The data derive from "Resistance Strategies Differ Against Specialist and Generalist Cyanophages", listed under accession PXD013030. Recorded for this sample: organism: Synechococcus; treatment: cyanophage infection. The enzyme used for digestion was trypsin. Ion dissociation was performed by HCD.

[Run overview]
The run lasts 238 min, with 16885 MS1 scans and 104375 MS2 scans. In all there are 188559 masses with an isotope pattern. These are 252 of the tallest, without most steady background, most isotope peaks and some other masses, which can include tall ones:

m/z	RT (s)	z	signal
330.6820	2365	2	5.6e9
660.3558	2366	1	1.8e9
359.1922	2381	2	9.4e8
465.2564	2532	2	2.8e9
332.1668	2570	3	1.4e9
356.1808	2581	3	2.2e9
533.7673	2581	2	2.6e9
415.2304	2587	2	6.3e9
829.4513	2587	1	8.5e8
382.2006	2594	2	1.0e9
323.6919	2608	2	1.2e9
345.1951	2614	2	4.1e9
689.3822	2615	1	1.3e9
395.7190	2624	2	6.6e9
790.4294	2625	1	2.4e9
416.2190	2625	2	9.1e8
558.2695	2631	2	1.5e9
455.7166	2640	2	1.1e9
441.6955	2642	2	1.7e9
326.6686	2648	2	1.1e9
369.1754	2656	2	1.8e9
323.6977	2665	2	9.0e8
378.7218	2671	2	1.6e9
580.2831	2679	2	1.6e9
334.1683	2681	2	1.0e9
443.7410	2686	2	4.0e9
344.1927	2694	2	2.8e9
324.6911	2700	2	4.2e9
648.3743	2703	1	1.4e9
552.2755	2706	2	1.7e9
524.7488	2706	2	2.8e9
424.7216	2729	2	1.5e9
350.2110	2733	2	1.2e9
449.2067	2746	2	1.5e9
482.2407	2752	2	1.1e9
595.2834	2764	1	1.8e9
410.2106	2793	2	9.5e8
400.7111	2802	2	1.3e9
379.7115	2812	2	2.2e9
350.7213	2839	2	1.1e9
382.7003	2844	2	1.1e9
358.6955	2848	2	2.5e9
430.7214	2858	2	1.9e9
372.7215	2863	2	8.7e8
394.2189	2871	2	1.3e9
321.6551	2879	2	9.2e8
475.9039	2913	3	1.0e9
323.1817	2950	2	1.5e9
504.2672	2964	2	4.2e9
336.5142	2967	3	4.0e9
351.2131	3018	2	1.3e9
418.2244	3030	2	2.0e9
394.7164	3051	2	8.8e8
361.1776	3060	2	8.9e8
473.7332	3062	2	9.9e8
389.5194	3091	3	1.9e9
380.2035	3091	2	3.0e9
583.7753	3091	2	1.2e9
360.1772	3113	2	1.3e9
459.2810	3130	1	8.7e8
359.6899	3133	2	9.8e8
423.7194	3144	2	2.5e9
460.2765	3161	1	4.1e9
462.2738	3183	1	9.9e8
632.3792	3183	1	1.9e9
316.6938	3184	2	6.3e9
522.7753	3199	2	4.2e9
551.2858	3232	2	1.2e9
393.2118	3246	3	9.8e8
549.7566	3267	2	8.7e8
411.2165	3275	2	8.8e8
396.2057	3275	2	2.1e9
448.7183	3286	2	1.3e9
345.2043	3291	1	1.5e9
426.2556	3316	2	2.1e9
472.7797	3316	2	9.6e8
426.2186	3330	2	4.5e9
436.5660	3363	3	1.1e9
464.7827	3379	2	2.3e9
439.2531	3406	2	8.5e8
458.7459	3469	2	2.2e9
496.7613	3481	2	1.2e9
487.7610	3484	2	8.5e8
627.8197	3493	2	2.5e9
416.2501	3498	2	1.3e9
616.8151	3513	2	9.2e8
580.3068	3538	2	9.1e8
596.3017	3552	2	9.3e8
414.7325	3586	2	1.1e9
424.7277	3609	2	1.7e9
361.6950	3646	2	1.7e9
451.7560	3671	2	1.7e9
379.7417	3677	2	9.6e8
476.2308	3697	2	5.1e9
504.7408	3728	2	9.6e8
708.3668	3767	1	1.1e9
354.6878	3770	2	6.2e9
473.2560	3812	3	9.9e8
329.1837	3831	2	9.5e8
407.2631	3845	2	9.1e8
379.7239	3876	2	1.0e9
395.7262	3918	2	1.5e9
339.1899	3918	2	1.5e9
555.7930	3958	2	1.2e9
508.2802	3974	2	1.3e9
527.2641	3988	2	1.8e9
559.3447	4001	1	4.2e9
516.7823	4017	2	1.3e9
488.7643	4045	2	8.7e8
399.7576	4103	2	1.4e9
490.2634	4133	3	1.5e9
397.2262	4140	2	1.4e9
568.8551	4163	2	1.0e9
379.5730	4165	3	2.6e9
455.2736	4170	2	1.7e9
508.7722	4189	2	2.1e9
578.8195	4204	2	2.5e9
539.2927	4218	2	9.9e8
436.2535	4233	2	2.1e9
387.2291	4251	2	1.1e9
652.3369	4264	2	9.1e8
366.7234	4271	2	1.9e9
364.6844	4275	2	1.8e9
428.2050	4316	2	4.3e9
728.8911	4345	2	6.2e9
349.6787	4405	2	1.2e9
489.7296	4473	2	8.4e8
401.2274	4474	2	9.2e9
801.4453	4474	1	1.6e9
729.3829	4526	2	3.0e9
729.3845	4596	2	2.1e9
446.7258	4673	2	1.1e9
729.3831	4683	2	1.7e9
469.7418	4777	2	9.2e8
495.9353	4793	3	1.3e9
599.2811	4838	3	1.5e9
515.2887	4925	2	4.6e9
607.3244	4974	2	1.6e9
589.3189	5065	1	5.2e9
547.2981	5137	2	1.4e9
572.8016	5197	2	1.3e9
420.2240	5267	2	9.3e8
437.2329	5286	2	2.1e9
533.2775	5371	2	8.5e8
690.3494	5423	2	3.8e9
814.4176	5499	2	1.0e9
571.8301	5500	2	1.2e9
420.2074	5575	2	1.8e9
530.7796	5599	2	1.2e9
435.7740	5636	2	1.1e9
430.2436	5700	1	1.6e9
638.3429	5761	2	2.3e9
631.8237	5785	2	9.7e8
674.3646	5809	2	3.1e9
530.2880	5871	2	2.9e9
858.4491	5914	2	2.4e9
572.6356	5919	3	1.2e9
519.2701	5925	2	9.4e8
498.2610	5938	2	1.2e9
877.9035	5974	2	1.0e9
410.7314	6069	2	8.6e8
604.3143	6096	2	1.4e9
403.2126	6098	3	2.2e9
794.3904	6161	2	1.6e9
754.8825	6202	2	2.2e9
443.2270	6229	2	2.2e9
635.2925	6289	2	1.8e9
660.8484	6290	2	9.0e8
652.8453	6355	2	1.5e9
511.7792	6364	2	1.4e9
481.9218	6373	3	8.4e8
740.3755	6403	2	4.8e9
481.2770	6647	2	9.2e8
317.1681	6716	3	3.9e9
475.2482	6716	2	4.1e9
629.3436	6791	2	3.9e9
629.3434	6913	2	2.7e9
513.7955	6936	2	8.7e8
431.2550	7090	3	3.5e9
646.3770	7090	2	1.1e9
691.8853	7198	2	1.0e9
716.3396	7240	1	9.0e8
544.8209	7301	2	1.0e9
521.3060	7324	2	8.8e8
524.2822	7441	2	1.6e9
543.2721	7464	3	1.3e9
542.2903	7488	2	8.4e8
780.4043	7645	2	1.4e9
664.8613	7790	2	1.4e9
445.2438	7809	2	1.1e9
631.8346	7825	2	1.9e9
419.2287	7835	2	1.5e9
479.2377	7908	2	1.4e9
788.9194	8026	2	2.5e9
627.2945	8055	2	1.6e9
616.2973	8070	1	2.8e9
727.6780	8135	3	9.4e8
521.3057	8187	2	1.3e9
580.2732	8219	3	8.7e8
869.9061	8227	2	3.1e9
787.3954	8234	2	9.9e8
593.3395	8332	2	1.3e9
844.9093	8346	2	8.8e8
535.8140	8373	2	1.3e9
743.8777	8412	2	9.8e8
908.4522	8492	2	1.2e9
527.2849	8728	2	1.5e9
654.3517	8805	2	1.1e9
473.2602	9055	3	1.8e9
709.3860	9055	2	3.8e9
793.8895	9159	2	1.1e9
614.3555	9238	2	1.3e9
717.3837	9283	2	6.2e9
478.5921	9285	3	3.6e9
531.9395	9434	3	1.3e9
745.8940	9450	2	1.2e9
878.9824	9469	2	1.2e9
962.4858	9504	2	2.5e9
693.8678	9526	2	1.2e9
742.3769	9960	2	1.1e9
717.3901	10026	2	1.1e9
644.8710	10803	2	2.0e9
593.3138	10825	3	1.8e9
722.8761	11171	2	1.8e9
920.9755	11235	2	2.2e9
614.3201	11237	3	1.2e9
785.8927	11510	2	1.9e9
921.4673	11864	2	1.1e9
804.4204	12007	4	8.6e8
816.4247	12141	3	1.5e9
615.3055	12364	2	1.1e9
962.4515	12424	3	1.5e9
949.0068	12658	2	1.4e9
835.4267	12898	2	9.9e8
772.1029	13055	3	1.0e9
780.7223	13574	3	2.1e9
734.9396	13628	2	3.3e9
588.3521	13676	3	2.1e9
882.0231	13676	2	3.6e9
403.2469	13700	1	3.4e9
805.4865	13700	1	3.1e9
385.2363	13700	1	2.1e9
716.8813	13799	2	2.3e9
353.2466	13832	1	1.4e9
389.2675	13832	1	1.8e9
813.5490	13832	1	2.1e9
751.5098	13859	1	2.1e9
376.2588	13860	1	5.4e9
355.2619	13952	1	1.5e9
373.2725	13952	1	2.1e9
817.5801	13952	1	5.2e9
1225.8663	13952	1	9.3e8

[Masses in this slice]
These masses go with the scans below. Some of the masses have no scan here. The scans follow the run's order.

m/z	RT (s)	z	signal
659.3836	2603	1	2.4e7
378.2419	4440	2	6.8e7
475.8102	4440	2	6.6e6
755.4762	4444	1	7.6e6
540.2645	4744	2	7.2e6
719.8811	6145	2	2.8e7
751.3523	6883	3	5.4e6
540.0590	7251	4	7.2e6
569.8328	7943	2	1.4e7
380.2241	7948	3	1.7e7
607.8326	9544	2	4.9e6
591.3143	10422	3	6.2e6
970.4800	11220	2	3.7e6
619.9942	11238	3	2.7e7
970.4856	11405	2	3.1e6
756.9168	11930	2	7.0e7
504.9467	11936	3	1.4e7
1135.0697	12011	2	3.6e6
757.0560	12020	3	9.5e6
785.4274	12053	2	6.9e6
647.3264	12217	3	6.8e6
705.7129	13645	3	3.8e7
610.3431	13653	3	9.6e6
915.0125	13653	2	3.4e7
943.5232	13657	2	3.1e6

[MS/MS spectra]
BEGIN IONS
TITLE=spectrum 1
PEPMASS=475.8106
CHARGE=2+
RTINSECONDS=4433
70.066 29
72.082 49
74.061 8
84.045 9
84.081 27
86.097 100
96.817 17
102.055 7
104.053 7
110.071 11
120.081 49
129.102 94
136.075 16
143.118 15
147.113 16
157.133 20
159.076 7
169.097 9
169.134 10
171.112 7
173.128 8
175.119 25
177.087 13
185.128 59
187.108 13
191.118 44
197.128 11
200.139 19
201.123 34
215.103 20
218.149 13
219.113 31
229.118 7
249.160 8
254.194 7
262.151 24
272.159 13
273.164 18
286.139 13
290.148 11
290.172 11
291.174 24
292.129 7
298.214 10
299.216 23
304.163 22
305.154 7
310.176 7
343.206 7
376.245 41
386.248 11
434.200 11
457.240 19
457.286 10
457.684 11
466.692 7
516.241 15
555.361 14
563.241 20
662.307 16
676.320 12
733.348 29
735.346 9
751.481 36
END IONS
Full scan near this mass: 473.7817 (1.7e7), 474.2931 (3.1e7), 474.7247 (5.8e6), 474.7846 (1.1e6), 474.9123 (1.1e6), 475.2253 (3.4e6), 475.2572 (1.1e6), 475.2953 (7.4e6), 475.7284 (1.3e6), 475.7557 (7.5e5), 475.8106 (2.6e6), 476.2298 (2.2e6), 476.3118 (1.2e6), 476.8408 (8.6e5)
Fragment annotation:
175.119	y1 +R
555.361	y5
751.481	y7 +PV
376.245	y7^2
200.139	b2 +AK
70.066	imm P
72.082	imm V
84.081	imm K-NH3
86.097	imm L/I
ID: AKPVGLPLR
Confidence in the match: 0.85

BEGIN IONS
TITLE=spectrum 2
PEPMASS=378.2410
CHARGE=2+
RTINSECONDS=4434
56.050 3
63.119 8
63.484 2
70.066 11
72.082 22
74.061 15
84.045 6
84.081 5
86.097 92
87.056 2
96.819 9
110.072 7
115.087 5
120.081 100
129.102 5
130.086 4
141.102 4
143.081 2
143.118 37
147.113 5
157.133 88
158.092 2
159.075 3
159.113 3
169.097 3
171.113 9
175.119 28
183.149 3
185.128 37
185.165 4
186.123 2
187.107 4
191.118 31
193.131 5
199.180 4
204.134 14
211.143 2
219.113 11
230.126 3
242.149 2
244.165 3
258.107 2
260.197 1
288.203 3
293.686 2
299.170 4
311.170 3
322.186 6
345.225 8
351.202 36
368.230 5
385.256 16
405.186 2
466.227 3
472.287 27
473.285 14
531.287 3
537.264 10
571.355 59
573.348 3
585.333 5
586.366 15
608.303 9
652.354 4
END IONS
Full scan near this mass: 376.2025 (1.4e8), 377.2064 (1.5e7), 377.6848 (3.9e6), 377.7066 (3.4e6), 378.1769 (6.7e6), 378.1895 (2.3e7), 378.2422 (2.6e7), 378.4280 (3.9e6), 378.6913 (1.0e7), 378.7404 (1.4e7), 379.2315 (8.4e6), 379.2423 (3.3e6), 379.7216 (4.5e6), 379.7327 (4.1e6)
Fragment annotation:
175.119	y1 +R
288.203	y2 +I
385.256	y3 +P
472.287	y4 +S
571.355	y5 +V
185.128	b2 +AI
158.092	y1-NH3
368.230	y3-NH3
157.133	a2
159.113	internal VS-CO
169.097	internal VS-H2O
183.149	internal PI-CO
187.107	internal VS
211.143	internal PI
70.066	imm P
72.082	imm V
86.097	imm L/I
ID: AIVSPIR
Confidence in the match: 0.98

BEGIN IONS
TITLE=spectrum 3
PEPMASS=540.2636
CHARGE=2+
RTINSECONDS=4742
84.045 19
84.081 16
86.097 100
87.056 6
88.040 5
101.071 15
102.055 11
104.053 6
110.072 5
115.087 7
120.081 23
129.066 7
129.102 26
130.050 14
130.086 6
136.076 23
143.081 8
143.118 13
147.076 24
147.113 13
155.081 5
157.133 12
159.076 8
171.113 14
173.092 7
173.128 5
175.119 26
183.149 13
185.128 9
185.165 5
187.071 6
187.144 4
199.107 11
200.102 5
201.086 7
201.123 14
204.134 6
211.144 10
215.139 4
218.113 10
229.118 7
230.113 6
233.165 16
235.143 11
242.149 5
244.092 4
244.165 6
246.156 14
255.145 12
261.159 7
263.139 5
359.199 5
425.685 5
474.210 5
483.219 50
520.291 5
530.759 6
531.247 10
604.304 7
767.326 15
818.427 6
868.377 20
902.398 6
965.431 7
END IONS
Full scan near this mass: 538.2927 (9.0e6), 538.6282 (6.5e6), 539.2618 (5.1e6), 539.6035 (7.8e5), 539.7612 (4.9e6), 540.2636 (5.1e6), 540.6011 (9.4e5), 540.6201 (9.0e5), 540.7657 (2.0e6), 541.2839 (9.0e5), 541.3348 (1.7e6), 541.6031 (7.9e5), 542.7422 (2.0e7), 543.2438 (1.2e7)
Fragment annotation:
175.119	y1 +R
767.326	y7
868.377	y8 +T
965.431	y9 +P
483.219	y9^2
211.144	b2 +LP
425.685	y8-H2O^2
474.210	y9-H2O^2
183.149	a2
530.759	precursor-H2O^2
531.247	precursor-NH3^2
84.045	imm E-H2O
86.097	imm L/I
88.040	imm D
102.055	imm E
120.081	imm F
ID: LPTGSGEFDR via the M+1 peak
Confidence in the match: 0.65

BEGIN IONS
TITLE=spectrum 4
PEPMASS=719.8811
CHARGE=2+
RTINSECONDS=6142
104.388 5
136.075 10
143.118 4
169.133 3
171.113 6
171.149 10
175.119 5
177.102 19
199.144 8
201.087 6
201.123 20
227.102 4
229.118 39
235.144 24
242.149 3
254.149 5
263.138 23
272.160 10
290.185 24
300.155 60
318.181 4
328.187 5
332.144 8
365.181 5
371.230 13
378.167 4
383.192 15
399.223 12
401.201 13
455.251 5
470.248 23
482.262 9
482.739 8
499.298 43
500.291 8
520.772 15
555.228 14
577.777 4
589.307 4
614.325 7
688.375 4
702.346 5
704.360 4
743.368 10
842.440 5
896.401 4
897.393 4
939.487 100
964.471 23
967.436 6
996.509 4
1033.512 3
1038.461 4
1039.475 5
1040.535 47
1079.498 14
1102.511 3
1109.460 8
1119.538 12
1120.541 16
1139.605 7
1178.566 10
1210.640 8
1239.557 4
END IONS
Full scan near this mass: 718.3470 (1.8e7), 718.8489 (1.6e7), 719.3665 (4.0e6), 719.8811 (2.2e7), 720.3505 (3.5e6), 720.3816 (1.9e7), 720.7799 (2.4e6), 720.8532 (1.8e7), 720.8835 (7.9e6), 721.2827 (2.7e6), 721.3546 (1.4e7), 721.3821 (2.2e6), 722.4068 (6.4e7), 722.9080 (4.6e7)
Fragment annotation:
175.119	y1 +R
499.298	y4 +PNL
614.325	y5 +D
743.368	y6 +E
842.440	y7 +V
939.487	y8 +P
470.248	y8^2
1040.535	y9 +T
520.772	y9^2
1139.605	y10 +V
1210.640	y11 +A
229.118	b2 +VE
300.155	b3 +A
399.223	b4 +V
482.262	b5-H2O
201.123	a2
272.160	a3
371.230	a4
143.118	internal AV-CO
171.113	internal AV
201.087	internal EA
401.201	internal EAVT
ID: VEAVTPVEDPNLR
Confidence in the match: 0.99

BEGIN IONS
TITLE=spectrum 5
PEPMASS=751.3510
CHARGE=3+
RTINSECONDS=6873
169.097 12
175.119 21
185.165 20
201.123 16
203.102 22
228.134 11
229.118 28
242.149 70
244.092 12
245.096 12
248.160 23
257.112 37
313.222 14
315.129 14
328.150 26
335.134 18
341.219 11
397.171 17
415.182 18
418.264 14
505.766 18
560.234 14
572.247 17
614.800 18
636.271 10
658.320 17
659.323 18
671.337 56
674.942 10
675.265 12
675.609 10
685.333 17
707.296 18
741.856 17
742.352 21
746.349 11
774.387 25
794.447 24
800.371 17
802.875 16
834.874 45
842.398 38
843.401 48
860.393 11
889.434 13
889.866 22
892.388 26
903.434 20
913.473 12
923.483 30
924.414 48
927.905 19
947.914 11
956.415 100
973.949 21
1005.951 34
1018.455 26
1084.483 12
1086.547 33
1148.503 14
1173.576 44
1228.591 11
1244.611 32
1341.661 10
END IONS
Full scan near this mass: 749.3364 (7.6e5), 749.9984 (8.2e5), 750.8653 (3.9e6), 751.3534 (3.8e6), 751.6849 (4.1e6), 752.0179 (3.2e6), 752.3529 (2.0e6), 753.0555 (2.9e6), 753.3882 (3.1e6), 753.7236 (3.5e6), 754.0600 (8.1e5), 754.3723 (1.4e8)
Fragment annotation:
175.119	y1 +R
572.247	y4 +SYM(+15.99)
685.333	y5 +I
1148.503	y9
834.874	y14^2
892.388	y15^2 +D
927.905	y16^2 +A
956.415	y17^2 +G
1005.951	y18^2 +V
242.149	b3 +AGI
341.219	b4 +V
802.875	y14-CH4SO^2
860.393	y15-CH4SO^2
924.414	y17-CH4SO^2
973.949	y18-CH4SO^2
313.222	a4
228.134	internal VGA
244.092	internal GAD
ID: AGIVGADGPTHQGQYDISYM(+15.99)R
Confidence in the match: 0.99

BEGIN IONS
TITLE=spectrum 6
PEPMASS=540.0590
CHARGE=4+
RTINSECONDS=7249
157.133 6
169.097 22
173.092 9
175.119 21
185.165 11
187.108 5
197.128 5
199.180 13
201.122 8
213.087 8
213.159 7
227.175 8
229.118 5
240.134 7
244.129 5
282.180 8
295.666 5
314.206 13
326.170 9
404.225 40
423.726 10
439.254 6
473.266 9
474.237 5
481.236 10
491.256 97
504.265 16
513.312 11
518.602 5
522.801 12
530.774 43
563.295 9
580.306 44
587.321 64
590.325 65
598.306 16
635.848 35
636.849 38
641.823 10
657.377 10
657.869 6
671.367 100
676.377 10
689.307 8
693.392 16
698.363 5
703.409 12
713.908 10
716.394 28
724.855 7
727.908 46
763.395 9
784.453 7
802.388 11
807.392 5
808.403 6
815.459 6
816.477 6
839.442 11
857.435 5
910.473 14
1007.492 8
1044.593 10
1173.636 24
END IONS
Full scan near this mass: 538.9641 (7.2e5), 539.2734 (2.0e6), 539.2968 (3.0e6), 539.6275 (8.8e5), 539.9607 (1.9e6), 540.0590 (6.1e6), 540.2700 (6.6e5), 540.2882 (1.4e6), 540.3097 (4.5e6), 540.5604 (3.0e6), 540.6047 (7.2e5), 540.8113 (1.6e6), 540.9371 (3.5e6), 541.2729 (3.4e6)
Fragment annotation:
175.119	y1 +R
404.225	y4 +GAT
491.256	y5 +S
590.325	y6 +V
295.666	y6^2
703.409	y7 +I
227.175	b2 +II
816.477	b7
473.266	b8^2 +E
1044.593	b9 +V
522.801	b9^2
1173.636	b10 +E
587.321	b10^2
635.848	b11^2 +P
671.367	b12^2 +A
727.908	b13^2 +L
784.453	b14^2 +I
199.180	a2
169.097	internal PA
173.092	internal AT
185.165	internal IV-CO
187.108	internal VS
201.122	internal EV-CO
213.159	internal IV
229.118	internal EV
244.129	internal VSG
282.180	internal PAL
326.170	internal VEP
ID: IIARPHQEVEPALIVSGATR
Confidence in the match: 0.99

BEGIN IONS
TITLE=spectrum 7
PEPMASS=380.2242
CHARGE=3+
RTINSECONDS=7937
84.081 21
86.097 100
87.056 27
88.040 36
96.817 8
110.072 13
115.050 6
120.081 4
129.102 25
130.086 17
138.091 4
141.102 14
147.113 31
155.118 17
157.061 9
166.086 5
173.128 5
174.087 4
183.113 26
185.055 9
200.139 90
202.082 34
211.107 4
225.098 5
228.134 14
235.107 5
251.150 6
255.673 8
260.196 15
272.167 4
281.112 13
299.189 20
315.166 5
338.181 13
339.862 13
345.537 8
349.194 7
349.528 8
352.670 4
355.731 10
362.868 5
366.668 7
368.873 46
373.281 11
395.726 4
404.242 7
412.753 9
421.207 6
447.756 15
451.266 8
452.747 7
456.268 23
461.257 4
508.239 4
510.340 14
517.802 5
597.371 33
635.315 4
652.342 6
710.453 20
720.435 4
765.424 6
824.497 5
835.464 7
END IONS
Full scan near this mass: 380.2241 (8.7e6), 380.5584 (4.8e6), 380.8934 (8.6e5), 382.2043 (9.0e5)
Fragment annotation:
147.113	y1 +K
260.196	y2 +L
373.281	y3 +L
510.340	y4 +H
255.673	y4^2
597.371	y5 +S
299.189	y5^2
710.453	y6 +L
355.731	y6^2
824.497	y7 +N
412.753	y7^2
456.268	y8^2 +S
228.134	b2 +NL
315.166	b3 +S
129.102	y1-H2O
130.086	y1-NH3
404.242	y7-NH3^2
447.756	y8-NH3^2
211.107	b2-NH3
87.056	a1
200.139	a2
174.087	internal SN-CO
202.082	internal SN
225.098	internal SH
251.150	internal HL
338.181	internal LSH
451.266	internal LSHL
84.081	imm K-NH3
86.097	imm L/I
110.072	imm H
ID: NLSNLSHLLK
Confidence in the match: 0.99

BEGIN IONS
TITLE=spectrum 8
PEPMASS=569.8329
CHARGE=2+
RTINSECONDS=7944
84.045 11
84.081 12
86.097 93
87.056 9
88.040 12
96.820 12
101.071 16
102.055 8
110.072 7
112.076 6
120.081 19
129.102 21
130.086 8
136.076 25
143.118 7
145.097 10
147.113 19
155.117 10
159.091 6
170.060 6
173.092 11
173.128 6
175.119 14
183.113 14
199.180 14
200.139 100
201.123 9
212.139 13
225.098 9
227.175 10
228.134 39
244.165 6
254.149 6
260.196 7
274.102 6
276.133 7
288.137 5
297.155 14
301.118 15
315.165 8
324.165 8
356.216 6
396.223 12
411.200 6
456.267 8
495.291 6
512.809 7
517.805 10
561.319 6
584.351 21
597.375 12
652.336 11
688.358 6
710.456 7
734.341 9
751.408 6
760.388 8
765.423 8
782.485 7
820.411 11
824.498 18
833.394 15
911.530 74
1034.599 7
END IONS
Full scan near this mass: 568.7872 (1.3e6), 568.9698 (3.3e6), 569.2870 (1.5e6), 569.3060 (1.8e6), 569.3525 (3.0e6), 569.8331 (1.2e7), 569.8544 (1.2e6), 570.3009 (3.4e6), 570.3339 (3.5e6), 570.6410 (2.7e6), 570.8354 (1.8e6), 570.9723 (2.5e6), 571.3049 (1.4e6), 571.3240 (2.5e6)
Same neutral mass as scan 7, at another charge and at about the same time. The peaks in common include that scan's b2, b3, y1, y2, y5, y6, y7 and y8^2.
Fragment annotation:
147.113	y1 +K
260.196	y2 +L
597.375	y5 +SHL
710.456	y6 +L
824.498	y7 +N
911.530	y8 +S
456.267	y8^2
512.809	y9^2 +L
228.134	b2 +NL
315.165	b3 +S
129.102	y1-H2O
130.086	y1-NH3
297.155	b3-H2O
411.200	b4-H2O
87.056	a1
200.139	a2
561.319	precursor-NH3^2
173.128	internal LS-CO
183.113	internal LS-H2O
199.180	internal LL-CO
201.123	internal LS
225.098	internal SH
227.175	internal LL
84.081	imm K-NH3
86.097	imm L/I
110.072	imm H
ID: NLSNLSHLLK
Confidence in the match: 0.99

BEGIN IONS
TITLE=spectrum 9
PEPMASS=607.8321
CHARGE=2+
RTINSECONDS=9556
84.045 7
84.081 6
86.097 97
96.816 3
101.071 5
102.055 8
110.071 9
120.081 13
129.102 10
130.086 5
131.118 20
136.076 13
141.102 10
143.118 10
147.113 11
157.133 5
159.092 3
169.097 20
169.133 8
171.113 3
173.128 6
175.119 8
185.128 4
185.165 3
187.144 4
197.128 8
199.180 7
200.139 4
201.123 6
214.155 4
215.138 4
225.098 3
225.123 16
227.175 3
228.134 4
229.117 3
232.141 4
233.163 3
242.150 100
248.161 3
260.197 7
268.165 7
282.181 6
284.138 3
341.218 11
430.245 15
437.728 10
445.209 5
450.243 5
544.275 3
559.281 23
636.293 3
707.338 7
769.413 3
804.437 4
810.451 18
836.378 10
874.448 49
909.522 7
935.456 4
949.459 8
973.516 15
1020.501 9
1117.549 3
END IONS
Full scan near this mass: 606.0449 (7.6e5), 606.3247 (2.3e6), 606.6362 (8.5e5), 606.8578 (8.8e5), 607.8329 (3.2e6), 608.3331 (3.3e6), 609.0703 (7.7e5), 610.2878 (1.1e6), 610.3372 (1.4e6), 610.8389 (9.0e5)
Fragment annotation:
147.113	y1 +K
430.245	y3 +PW
874.448	y7
437.728	y7^2
973.516	y8 +V
242.150	b2 +LQ
341.218	b3 +V
129.102	y1-H2O
130.086	y1-NH3
810.451	y7-CH4SO
909.522	y8-CH4SO
225.123	b2-NH3
214.155	a2
169.133	internal VP-CO
197.128	internal VP
200.139	internal QV-CO
228.134	internal QV
284.138	internal PW
445.209	internal PSM(+15.99)L
84.045	imm Q-NH3
84.081	imm K-NH3
86.097	imm L/I
101.071	imm Q
159.092	imm W
ID: LQVPSM(+15.99)LPWK
Confidence in the match: 0.90

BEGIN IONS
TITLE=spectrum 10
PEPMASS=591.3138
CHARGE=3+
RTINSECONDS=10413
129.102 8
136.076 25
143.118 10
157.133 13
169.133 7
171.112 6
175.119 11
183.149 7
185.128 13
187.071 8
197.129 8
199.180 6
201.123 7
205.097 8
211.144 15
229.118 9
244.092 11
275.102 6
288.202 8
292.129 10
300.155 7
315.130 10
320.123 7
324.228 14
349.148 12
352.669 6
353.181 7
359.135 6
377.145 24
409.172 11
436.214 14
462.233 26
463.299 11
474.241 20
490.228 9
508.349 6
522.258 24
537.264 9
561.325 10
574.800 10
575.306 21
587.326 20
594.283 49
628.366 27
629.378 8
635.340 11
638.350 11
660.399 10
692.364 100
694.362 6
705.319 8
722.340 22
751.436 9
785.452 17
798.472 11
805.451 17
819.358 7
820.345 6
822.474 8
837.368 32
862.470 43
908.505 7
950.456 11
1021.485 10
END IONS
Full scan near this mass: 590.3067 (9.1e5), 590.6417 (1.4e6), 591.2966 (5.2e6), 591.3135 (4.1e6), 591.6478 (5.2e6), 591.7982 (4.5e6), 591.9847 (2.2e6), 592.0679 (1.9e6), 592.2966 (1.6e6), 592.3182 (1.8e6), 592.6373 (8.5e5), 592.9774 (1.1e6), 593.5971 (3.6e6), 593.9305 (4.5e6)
Fragment annotation:
175.119	y1 +R
436.214	y4 +SSS
537.264	y5 +T
594.283	y6 +G
722.340	y7 +Q
837.368	y8 +D
950.456	y9 +L
1021.485	y10 +A
187.071	b2 +AD
315.130	b3 +Q
638.350	b6 +PLL
751.436	b7 +L
822.474	b8 +A
705.319	y7-NH3
352.669	y7-H2O^2
819.358	y8-H2O
820.345	y8-NH3
805.451	b8-NH3
300.155	internal ALD
324.228	internal PLL
508.349	internal PLLLA
ID: ADQPLLLALDQGTSSSR
Confidence in the match: 0.90

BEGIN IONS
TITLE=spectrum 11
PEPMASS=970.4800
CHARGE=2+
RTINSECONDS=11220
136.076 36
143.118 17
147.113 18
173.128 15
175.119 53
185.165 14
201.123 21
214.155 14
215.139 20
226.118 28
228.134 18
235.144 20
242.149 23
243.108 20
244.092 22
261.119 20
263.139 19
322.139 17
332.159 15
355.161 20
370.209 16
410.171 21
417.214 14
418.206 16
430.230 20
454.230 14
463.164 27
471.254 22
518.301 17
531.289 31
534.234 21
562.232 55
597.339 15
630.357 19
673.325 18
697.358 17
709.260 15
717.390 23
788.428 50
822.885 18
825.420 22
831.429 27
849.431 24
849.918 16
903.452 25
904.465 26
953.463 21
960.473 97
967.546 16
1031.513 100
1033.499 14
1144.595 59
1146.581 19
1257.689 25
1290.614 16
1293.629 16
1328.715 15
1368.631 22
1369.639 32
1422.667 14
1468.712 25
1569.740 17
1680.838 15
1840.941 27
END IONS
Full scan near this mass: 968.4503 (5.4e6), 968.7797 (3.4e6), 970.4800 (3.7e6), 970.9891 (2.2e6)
Fragment annotation:
261.119	y2 +QN
831.429	y7
1146.581	y10 +DTV
1293.629	y11 +F
1422.667	y12 +E
1569.740	y13 +F
849.431	y14^2 +K
518.301	b4
904.465	b15^2
244.092	y2-NH3
1680.838	y14-NH3
215.139	a2
ID: EIKFEFDTVDKLDVQN
Confidence in the match: 0.90

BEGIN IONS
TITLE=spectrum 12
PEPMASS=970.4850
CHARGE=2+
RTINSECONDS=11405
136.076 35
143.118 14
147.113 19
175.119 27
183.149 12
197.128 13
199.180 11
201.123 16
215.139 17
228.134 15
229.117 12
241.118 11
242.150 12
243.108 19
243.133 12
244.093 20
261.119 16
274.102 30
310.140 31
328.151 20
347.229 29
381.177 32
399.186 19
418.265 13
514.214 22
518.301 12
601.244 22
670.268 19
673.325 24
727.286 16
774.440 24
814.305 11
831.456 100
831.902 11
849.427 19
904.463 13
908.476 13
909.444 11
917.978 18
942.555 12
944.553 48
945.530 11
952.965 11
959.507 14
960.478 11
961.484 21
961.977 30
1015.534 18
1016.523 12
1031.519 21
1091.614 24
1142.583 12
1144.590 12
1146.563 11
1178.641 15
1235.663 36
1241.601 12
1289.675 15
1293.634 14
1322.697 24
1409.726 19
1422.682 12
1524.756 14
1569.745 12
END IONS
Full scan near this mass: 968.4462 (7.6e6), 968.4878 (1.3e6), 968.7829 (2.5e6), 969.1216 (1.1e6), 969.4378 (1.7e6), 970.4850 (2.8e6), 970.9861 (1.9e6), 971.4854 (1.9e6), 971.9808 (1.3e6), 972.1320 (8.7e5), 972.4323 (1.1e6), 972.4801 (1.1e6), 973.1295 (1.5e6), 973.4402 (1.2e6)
The same precursor as scan 11, but 3 min later. Recurring here: scan 11's b4, b15^2, y2, y10, y11, y12, y13 and y14^2.
Fragment annotation:
261.119	y2 +QN
1031.519	y9
1146.563	y10 +D
1293.634	y11 +F
1422.682	y12 +E
1569.745	y13 +F
849.427	y14^2 +K
243.133	b2 +EI
518.301	b4 +KF
909.444	b7 +EFD
904.463	b15^2
243.108	y2-H2O
244.093	y2-NH3
831.902	b14-NH3^2
215.139	a2
961.484	precursor-H2O^2
961.977	precursor-NH3^2
ID: EIKFEFDTVDKLDVQN
Confidence in the match: 0.99

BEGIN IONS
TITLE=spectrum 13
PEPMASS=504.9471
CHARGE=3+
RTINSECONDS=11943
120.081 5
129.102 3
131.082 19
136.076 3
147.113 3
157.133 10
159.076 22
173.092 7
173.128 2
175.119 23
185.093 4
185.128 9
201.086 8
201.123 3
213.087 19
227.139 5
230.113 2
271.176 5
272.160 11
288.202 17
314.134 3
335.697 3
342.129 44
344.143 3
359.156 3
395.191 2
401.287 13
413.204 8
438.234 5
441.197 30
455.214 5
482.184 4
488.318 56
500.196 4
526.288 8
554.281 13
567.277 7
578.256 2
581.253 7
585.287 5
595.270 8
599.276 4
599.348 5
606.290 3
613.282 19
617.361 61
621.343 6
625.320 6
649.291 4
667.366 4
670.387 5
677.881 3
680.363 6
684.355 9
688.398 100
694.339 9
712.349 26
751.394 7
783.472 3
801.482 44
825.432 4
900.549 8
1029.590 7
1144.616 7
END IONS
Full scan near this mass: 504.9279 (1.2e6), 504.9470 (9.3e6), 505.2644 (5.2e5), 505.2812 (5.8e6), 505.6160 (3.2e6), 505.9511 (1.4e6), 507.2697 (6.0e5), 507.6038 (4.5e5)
Fragment annotation:
175.119	y1 +R
288.202	y2 +I
401.287	y3 +L
488.318	y4 +S
617.361	y5 +E
688.398	y6 +A
801.482	y7 +L
900.549	y8 +V
1029.590	y9 +E
1144.616	y10 +D
621.343	y11^2 +P
677.881	y12^2 +L
159.076	b2 +SA
272.160	b3 +L
613.282	b6 +PDE
712.349	b7 +V
825.432	b8 +L
271.176	y2-NH3
599.348	y5-H2O
670.387	y6-H2O
335.697	y6-H2O^2
783.472	y7-H2O
595.270	b6-H2O
694.339	b7-H2O
131.082	a2
585.287	a6
684.355	a7
157.133	internal AL-CO
173.092	internal AE-CO
173.128	internal SL-CO
185.093	internal PD-CO
185.128	internal AL
201.086	internal AE
201.123	internal SL
213.087	internal PD
342.129	internal PDE
344.143	internal DEV
441.197	internal PDEV
455.214	internal LPDE
554.281	internal PDEVL
625.320	internal PDEVLA
ID: SALPDEVLAESLIR
Confidence in the match: 0.99

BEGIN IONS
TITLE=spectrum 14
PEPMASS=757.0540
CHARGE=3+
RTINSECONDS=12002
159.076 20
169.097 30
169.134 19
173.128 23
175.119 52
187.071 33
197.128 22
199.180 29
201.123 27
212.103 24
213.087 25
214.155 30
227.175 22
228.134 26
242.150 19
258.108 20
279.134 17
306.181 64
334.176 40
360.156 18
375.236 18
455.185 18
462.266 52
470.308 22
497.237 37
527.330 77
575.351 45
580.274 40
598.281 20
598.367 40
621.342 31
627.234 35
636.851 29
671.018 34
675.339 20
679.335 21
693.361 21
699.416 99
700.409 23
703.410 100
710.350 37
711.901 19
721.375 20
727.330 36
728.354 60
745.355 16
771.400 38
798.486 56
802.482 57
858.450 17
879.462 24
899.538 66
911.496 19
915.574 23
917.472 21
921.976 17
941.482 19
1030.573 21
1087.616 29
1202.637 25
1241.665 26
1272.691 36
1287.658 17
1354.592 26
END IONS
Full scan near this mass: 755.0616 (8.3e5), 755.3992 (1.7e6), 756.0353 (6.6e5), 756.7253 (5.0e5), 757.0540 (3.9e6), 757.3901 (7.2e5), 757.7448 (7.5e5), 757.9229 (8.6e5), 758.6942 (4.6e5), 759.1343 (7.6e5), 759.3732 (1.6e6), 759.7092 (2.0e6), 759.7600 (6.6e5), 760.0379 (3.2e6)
Fragment annotation:
175.119	y1 +R
375.236	y3 +SL
462.266	y4 +S
575.351	y5 +L
703.410	y6 +Q
802.482	y7 +V
1087.616	y10 +GDL
1202.637	y11 +D
771.400	y14^2 +PNQ
169.097	b2 +PA
728.354	b7
1354.592	b13
710.350	b7-H2O
360.156	internal PDF
455.185	internal PNQD
627.234	internal PNQDGD
ID: PAPDFSLPNQDGDLVQLSSLR
Confidence in the match: 0.99

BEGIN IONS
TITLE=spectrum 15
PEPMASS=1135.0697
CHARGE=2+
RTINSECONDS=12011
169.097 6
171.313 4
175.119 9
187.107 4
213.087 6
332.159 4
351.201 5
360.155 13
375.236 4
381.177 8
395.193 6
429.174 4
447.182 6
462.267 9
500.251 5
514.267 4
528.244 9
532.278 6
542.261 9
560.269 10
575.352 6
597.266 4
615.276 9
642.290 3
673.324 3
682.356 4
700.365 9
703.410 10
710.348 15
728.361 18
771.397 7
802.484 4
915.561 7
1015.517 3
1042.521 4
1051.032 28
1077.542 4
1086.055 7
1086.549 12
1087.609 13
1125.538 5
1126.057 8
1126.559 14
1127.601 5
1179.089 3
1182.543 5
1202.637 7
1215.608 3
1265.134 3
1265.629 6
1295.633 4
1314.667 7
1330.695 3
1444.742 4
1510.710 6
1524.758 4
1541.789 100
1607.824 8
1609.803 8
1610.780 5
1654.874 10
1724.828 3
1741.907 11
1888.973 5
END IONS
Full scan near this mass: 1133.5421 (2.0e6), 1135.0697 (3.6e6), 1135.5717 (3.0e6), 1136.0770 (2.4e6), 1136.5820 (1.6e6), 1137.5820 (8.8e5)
Same neutral mass as scan 14, in a different charge state and at about the same time. The peaks in common include scan 14's y3, y4, y5, y6, y7, y10, y11 and y14^2.
Fragment annotation:
175.119	y1 +R
375.236	y3 +SL
462.267	y4 +S
575.352	y5 +L
703.410	y6 +Q
802.484	y7 +V
915.561	y8 +L
1087.609	y10 +GD
1202.637	y11 +D
1330.695	y12 +Q
1444.742	y13 +N
1541.789	y14 +P
771.397	y14^2
1654.874	y15 +L
1741.907	y16 +S
1888.973	y17 +F
1051.032	y19^2 +PD
1086.549	y20^2 +A
169.097	b2 +PA
381.177	b4 +PD
528.244	b5 +F
615.276	b6 +S
728.361	b7 +L
1182.543	b11
1524.758	y14-NH3
1042.521	y19-NH3^2
1077.542	y20-H2O^2
597.266	b6-H2O
710.348	b7-H2O
500.251	a5
700.365	a7
1126.559	precursor-NH3^2
213.087	internal PD
360.155	internal PDF
560.269	internal PDFSL
ID: PAPDFSLPNQDGDLVQLSSLR
Confidence in the match: 0.99

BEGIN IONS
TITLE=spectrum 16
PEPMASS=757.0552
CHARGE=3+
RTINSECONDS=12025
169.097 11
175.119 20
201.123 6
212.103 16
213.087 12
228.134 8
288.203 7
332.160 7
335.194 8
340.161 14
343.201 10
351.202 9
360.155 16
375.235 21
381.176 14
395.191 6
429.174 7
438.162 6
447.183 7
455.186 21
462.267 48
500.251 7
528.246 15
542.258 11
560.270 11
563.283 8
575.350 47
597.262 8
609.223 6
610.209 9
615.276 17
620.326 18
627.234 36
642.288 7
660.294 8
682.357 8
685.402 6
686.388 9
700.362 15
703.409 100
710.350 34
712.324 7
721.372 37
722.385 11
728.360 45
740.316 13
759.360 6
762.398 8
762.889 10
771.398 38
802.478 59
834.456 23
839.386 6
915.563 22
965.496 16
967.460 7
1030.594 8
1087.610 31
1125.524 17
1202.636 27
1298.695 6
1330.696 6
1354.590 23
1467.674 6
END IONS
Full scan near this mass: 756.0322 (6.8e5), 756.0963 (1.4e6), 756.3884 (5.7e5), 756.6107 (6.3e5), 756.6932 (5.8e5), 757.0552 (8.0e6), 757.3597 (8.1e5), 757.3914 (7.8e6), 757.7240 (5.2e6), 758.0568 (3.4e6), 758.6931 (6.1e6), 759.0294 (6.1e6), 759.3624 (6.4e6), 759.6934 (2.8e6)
The same precursor as scan 14 and at about the same time. The peaks in common include scan 14's y3, y4, y5, y6, y7, y10, y11 and y14^2.
Fragment annotation:
175.119	y1 +R
288.203	y2 +L
375.235	y3 +S
462.267	y4 +S
575.350	y5 +L
703.409	y6 +Q
802.478	y7 +V
915.563	y8 +L
1030.594	y9 +D
1087.610	y10 +G
1202.636	y11 +D
1330.696	y12 +Q
771.398	y14^2 +PN
169.097	b2 +PA
381.176	b4 +PD
528.246	b5 +F
615.276	b6 +S
728.360	b7 +L
1354.590	b13
1467.674	b14 +L
685.402	y6-H2O
686.388	y6-NH3
343.201	y6-H2O^2
762.398	y14-H2O^2
762.889	y14-NH3^2
597.262	b6-H2O
710.350	b7-H2O
500.251	a5
700.362	a7
201.123	internal SL
212.103	internal PN
213.087	internal PD
228.134	internal VQ
340.161	internal PNQ
360.155	internal PDF
455.186	internal PNQD
560.270	internal PDFSL
627.234	internal PNQDGD
ID: PAPDFSLPNQDGDLVQLSSLR
Confidence in the match: 0.99

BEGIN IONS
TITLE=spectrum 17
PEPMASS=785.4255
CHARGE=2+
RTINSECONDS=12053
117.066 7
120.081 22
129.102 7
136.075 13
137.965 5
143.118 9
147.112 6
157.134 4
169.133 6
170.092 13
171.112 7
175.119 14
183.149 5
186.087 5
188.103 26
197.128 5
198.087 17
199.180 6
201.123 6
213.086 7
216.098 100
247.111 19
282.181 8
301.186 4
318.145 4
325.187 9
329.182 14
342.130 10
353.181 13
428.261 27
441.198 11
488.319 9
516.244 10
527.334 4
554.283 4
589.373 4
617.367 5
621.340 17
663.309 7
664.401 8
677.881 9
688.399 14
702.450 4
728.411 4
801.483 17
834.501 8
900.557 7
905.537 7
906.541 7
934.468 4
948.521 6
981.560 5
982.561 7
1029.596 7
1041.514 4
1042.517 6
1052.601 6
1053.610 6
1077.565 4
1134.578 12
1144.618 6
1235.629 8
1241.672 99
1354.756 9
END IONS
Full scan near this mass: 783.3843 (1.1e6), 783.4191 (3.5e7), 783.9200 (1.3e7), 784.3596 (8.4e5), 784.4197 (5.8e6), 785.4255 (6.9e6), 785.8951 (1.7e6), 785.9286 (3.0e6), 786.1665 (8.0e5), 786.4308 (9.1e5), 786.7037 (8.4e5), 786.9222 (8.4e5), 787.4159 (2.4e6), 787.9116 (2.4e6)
Relative to scan 13, the neutral mass is about 57.02 Da heavier. Recurring here: scan 13's y5, y6, y7, y8, y9, y10, y11^2 and y12^2. Shifted by that mass: scan 13's b2 to 216.098, b3 to 329.182.
Fragment annotation:
175.119	y1 +R
488.319	y4 +SLI
617.367	y5 +E
688.399	y6 +A
801.483	y7 +L
900.557	y8 +V
1029.596	y9 +E
1144.618	y10 +D
1241.672	y11 +P
621.340	y11^2
1354.756	y12 +L
677.881	y12^2
216.098	b2 +(+57.02)-SA
329.182	b3 +L
198.087	b2-H2O
117.066	a1
188.103	a2
301.186	a3
201.123	internal SL
213.086	internal PD
282.181	internal ALP
342.130	internal PDE
441.198	internal PDEV
554.283	internal PDEVL
ID: (+57.02)-SALPDEVLAESLIR
Confidence in the match: 0.70

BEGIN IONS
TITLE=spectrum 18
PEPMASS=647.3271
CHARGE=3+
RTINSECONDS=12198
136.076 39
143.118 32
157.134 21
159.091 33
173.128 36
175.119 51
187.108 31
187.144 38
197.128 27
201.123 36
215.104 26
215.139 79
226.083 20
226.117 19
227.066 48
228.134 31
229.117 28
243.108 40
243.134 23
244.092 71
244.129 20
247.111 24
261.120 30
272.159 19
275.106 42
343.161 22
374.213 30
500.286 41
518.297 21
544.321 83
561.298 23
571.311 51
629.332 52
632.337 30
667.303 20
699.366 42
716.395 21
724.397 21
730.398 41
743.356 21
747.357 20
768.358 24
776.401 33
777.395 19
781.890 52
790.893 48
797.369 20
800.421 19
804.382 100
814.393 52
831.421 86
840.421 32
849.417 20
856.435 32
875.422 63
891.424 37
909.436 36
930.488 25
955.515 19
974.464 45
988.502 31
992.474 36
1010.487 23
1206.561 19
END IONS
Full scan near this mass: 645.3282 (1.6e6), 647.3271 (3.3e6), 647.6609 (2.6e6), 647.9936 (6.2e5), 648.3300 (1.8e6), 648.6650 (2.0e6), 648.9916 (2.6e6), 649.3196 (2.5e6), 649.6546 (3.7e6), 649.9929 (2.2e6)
Same neutral mass as scan 12, in a different charge state, but 13 min later. Recurring here: scan 12's b2, b4, b7, y2 and y14^2.
Fragment annotation:
261.120	y2 +QN
716.395	y6
831.421	y7 +D
930.488	y8 +V
849.417	y14^2
243.134	b2 +EI
518.297	b4 +KF
909.436	b7 +EFD
1010.487	b8 +T
790.893	b13^2
840.421	b14^2 +V
243.108	y2-H2O
244.092	y2-NH3
343.161	y3-NH3
699.366	y6-NH3
814.393	y7-NH3
500.286	b4-H2O
629.332	b5-H2O
776.401	b6-H2O
891.424	b7-H2O
992.474	b8-H2O
1206.561	b10-H2O
781.890	b13-H2O^2
215.139	a2
173.128	internal TV-CO
187.108	internal VD-CO
201.123	internal TV
215.104	internal VD
228.134	internal VQ
229.117	internal LD
244.129	internal DK
ID: EIKFEFDTVDKLDVQN
Confidence in the match: 0.99

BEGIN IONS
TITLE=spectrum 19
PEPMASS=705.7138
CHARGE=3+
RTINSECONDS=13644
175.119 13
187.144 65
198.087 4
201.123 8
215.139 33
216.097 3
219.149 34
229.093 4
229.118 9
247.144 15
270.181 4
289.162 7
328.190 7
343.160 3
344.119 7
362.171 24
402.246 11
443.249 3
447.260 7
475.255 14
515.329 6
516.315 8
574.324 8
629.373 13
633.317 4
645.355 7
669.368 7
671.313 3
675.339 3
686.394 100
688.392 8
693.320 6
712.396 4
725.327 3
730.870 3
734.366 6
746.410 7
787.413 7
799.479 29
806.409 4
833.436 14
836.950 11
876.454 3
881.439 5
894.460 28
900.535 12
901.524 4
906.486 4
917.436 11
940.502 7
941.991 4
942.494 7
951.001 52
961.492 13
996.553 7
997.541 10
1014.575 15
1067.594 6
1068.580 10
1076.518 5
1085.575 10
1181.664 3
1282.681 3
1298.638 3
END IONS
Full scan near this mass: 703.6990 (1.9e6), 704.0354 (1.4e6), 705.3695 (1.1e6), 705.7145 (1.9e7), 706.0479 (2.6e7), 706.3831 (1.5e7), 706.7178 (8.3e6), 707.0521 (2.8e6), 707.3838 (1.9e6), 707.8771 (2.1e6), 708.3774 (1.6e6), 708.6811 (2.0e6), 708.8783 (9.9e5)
Fragment annotation:
175.119	y1 +R
516.315	y4 +LVE
645.355	y5 +E
746.410	y6 +T
833.436	y7 +S
961.492	y9 +GA
1076.518	y10 +D
730.870	y13^2 +RDL
787.413	y14^2 +I
836.950	y15^2 +V
894.460	y16^2 +D
951.001	y17^2 +L
215.139	b2 +TL
443.249	b4 +LD
906.486	b17^2
941.991	y17-H2O^2
942.494	y17-NH3^2
187.144	a2
198.087	internal GAS-H2O
216.097	internal GAS
ID: TLLDVIRDLDGASTELVER
Confidence in the match: 0.99
Likely co-fragmented peptide: FVDLVNNDLANTIGNLLNR, 3+, precursor 705.71. Ions: b2 247.144, y2 289.162, b3 362.171, y3 402.246, b4 475.255, y4 515.329, b5 574.324, y5 629.373, y6 686.394, y7 799.479, b8 917.436, y9 1014.575

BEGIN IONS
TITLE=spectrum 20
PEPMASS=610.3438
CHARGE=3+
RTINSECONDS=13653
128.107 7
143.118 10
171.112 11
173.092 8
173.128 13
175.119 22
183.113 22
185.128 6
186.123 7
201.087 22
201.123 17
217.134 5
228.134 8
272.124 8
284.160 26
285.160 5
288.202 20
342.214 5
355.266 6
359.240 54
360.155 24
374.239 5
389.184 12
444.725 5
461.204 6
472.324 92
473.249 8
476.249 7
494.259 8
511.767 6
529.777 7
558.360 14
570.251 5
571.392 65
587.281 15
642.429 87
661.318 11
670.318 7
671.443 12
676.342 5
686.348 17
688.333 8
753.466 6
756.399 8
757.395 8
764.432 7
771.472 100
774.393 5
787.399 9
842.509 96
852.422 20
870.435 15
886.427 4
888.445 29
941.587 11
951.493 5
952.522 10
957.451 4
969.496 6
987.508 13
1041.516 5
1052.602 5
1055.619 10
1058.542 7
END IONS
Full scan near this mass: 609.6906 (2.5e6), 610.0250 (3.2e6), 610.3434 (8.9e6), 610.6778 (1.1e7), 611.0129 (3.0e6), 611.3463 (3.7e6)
Fragment annotation:
175.119	y1 +R
288.202	y2 +L
359.240	y3 +A
472.324	y4 +L
571.392	y5 +V
642.429	y6 +A
771.472	y7 +E
842.509	y8 +A
1055.619	y10 +NV
764.432	y14^2
201.123	b2 +VT
661.318	b6
888.445	b8 +LN
987.508	b9 +V
1058.542	b10 +A
342.214	y3-NH3
753.466	y7-H2O
183.113	b2-H2O
284.160	b3-H2O
756.399	b7-H2O
870.435	b8-H2O
969.496	b9-H2O
1041.516	b10-NH3
173.128	a2
143.118	internal VA-CO
171.112	internal VA
173.092	internal AE-CO
185.128	internal LA
201.087	internal AE
228.134	internal LN
272.124	internal AEA
360.155	internal PFD
461.204	internal TPFD
587.281	internal PFDLN
686.348	internal PFDLNV
ID: VTTPFDLNVAEAVLALR
Confidence in the match: 0.99

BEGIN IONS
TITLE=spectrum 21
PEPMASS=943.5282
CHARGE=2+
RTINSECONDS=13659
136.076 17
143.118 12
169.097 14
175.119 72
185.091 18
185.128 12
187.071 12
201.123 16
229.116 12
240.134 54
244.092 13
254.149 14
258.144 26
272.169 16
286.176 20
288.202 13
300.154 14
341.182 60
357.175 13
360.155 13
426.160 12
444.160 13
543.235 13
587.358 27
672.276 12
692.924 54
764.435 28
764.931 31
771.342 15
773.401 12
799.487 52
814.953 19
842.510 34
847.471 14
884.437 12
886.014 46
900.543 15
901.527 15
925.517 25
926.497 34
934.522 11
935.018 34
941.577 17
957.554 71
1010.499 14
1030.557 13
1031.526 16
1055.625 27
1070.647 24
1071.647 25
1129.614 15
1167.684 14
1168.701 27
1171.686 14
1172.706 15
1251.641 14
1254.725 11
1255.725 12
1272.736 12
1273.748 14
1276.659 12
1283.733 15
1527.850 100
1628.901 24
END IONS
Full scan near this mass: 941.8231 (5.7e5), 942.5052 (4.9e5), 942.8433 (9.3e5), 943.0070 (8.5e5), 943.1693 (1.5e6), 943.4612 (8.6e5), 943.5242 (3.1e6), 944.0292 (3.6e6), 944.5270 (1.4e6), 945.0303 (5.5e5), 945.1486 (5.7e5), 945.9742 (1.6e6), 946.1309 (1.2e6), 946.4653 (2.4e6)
Fragment annotation:
175.119	y1 +R
288.202	y2 +L
842.510	y8
941.577	y9 +V
1055.625	y10 +N
1168.701	y11 +L
1283.733	y12 +D
1527.850	y14 +PF
764.435	y14^2
1628.901	y15 +T
814.953	y15^2
258.144	b2 +(+57.02)-VT
240.134	b2-H2O
341.182	b3-H2O
934.522	precursor-H2O^2
300.154	internal TTP
360.155	internal PFD
764.931	y14^2 13C
ID: (+57.02)-VTTPFDLNVAEAVLALR
Confidence in the match: 0.40

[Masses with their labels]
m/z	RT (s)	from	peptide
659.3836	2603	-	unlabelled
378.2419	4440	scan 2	AIVSPIR
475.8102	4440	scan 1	AKPVGLPLR
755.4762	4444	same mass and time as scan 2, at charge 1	AIVSPIR
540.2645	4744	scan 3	LPTGSGEFDR via the M+1 peak (uncertain)
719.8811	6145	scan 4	VEAVTPVEDPNLR
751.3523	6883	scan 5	AGIVGADGPTHQGQYDISYM(+15.99)R
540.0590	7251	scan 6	IIARPHQEVEPALIVSGATR
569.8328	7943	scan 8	NLSNLSHLLK
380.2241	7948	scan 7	NLSNLSHLLK
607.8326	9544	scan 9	LQVPSM(+15.99)LPWK
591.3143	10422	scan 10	ADQPLLLALDQGTSSSR
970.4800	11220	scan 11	EIKFEFDTVDKLDVQN
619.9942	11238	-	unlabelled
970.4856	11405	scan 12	EIKFEFDTVDKLDVQN
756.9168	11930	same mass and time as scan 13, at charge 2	SALPDEVLAESLIR
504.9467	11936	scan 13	SALPDEVLAESLIR
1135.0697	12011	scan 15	PAPDFSLPNQDGDLVQLSSLR
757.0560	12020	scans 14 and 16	PAPDFSLPNQDGDLVQLSSLR
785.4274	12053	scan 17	(+57.02)-SALPDEVLAESLIR (uncertain)
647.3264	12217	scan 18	EIKFEFDTVDKLDVQN
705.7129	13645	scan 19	TLLDVIRDLDGASTELVER
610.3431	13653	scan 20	VTTPFDLNVAEAVLALR
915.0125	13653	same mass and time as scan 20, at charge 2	VTTPFDLNVAEAVLALR
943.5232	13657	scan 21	(+57.02)-VTTPFDLNVAEAVLALR (only a guess)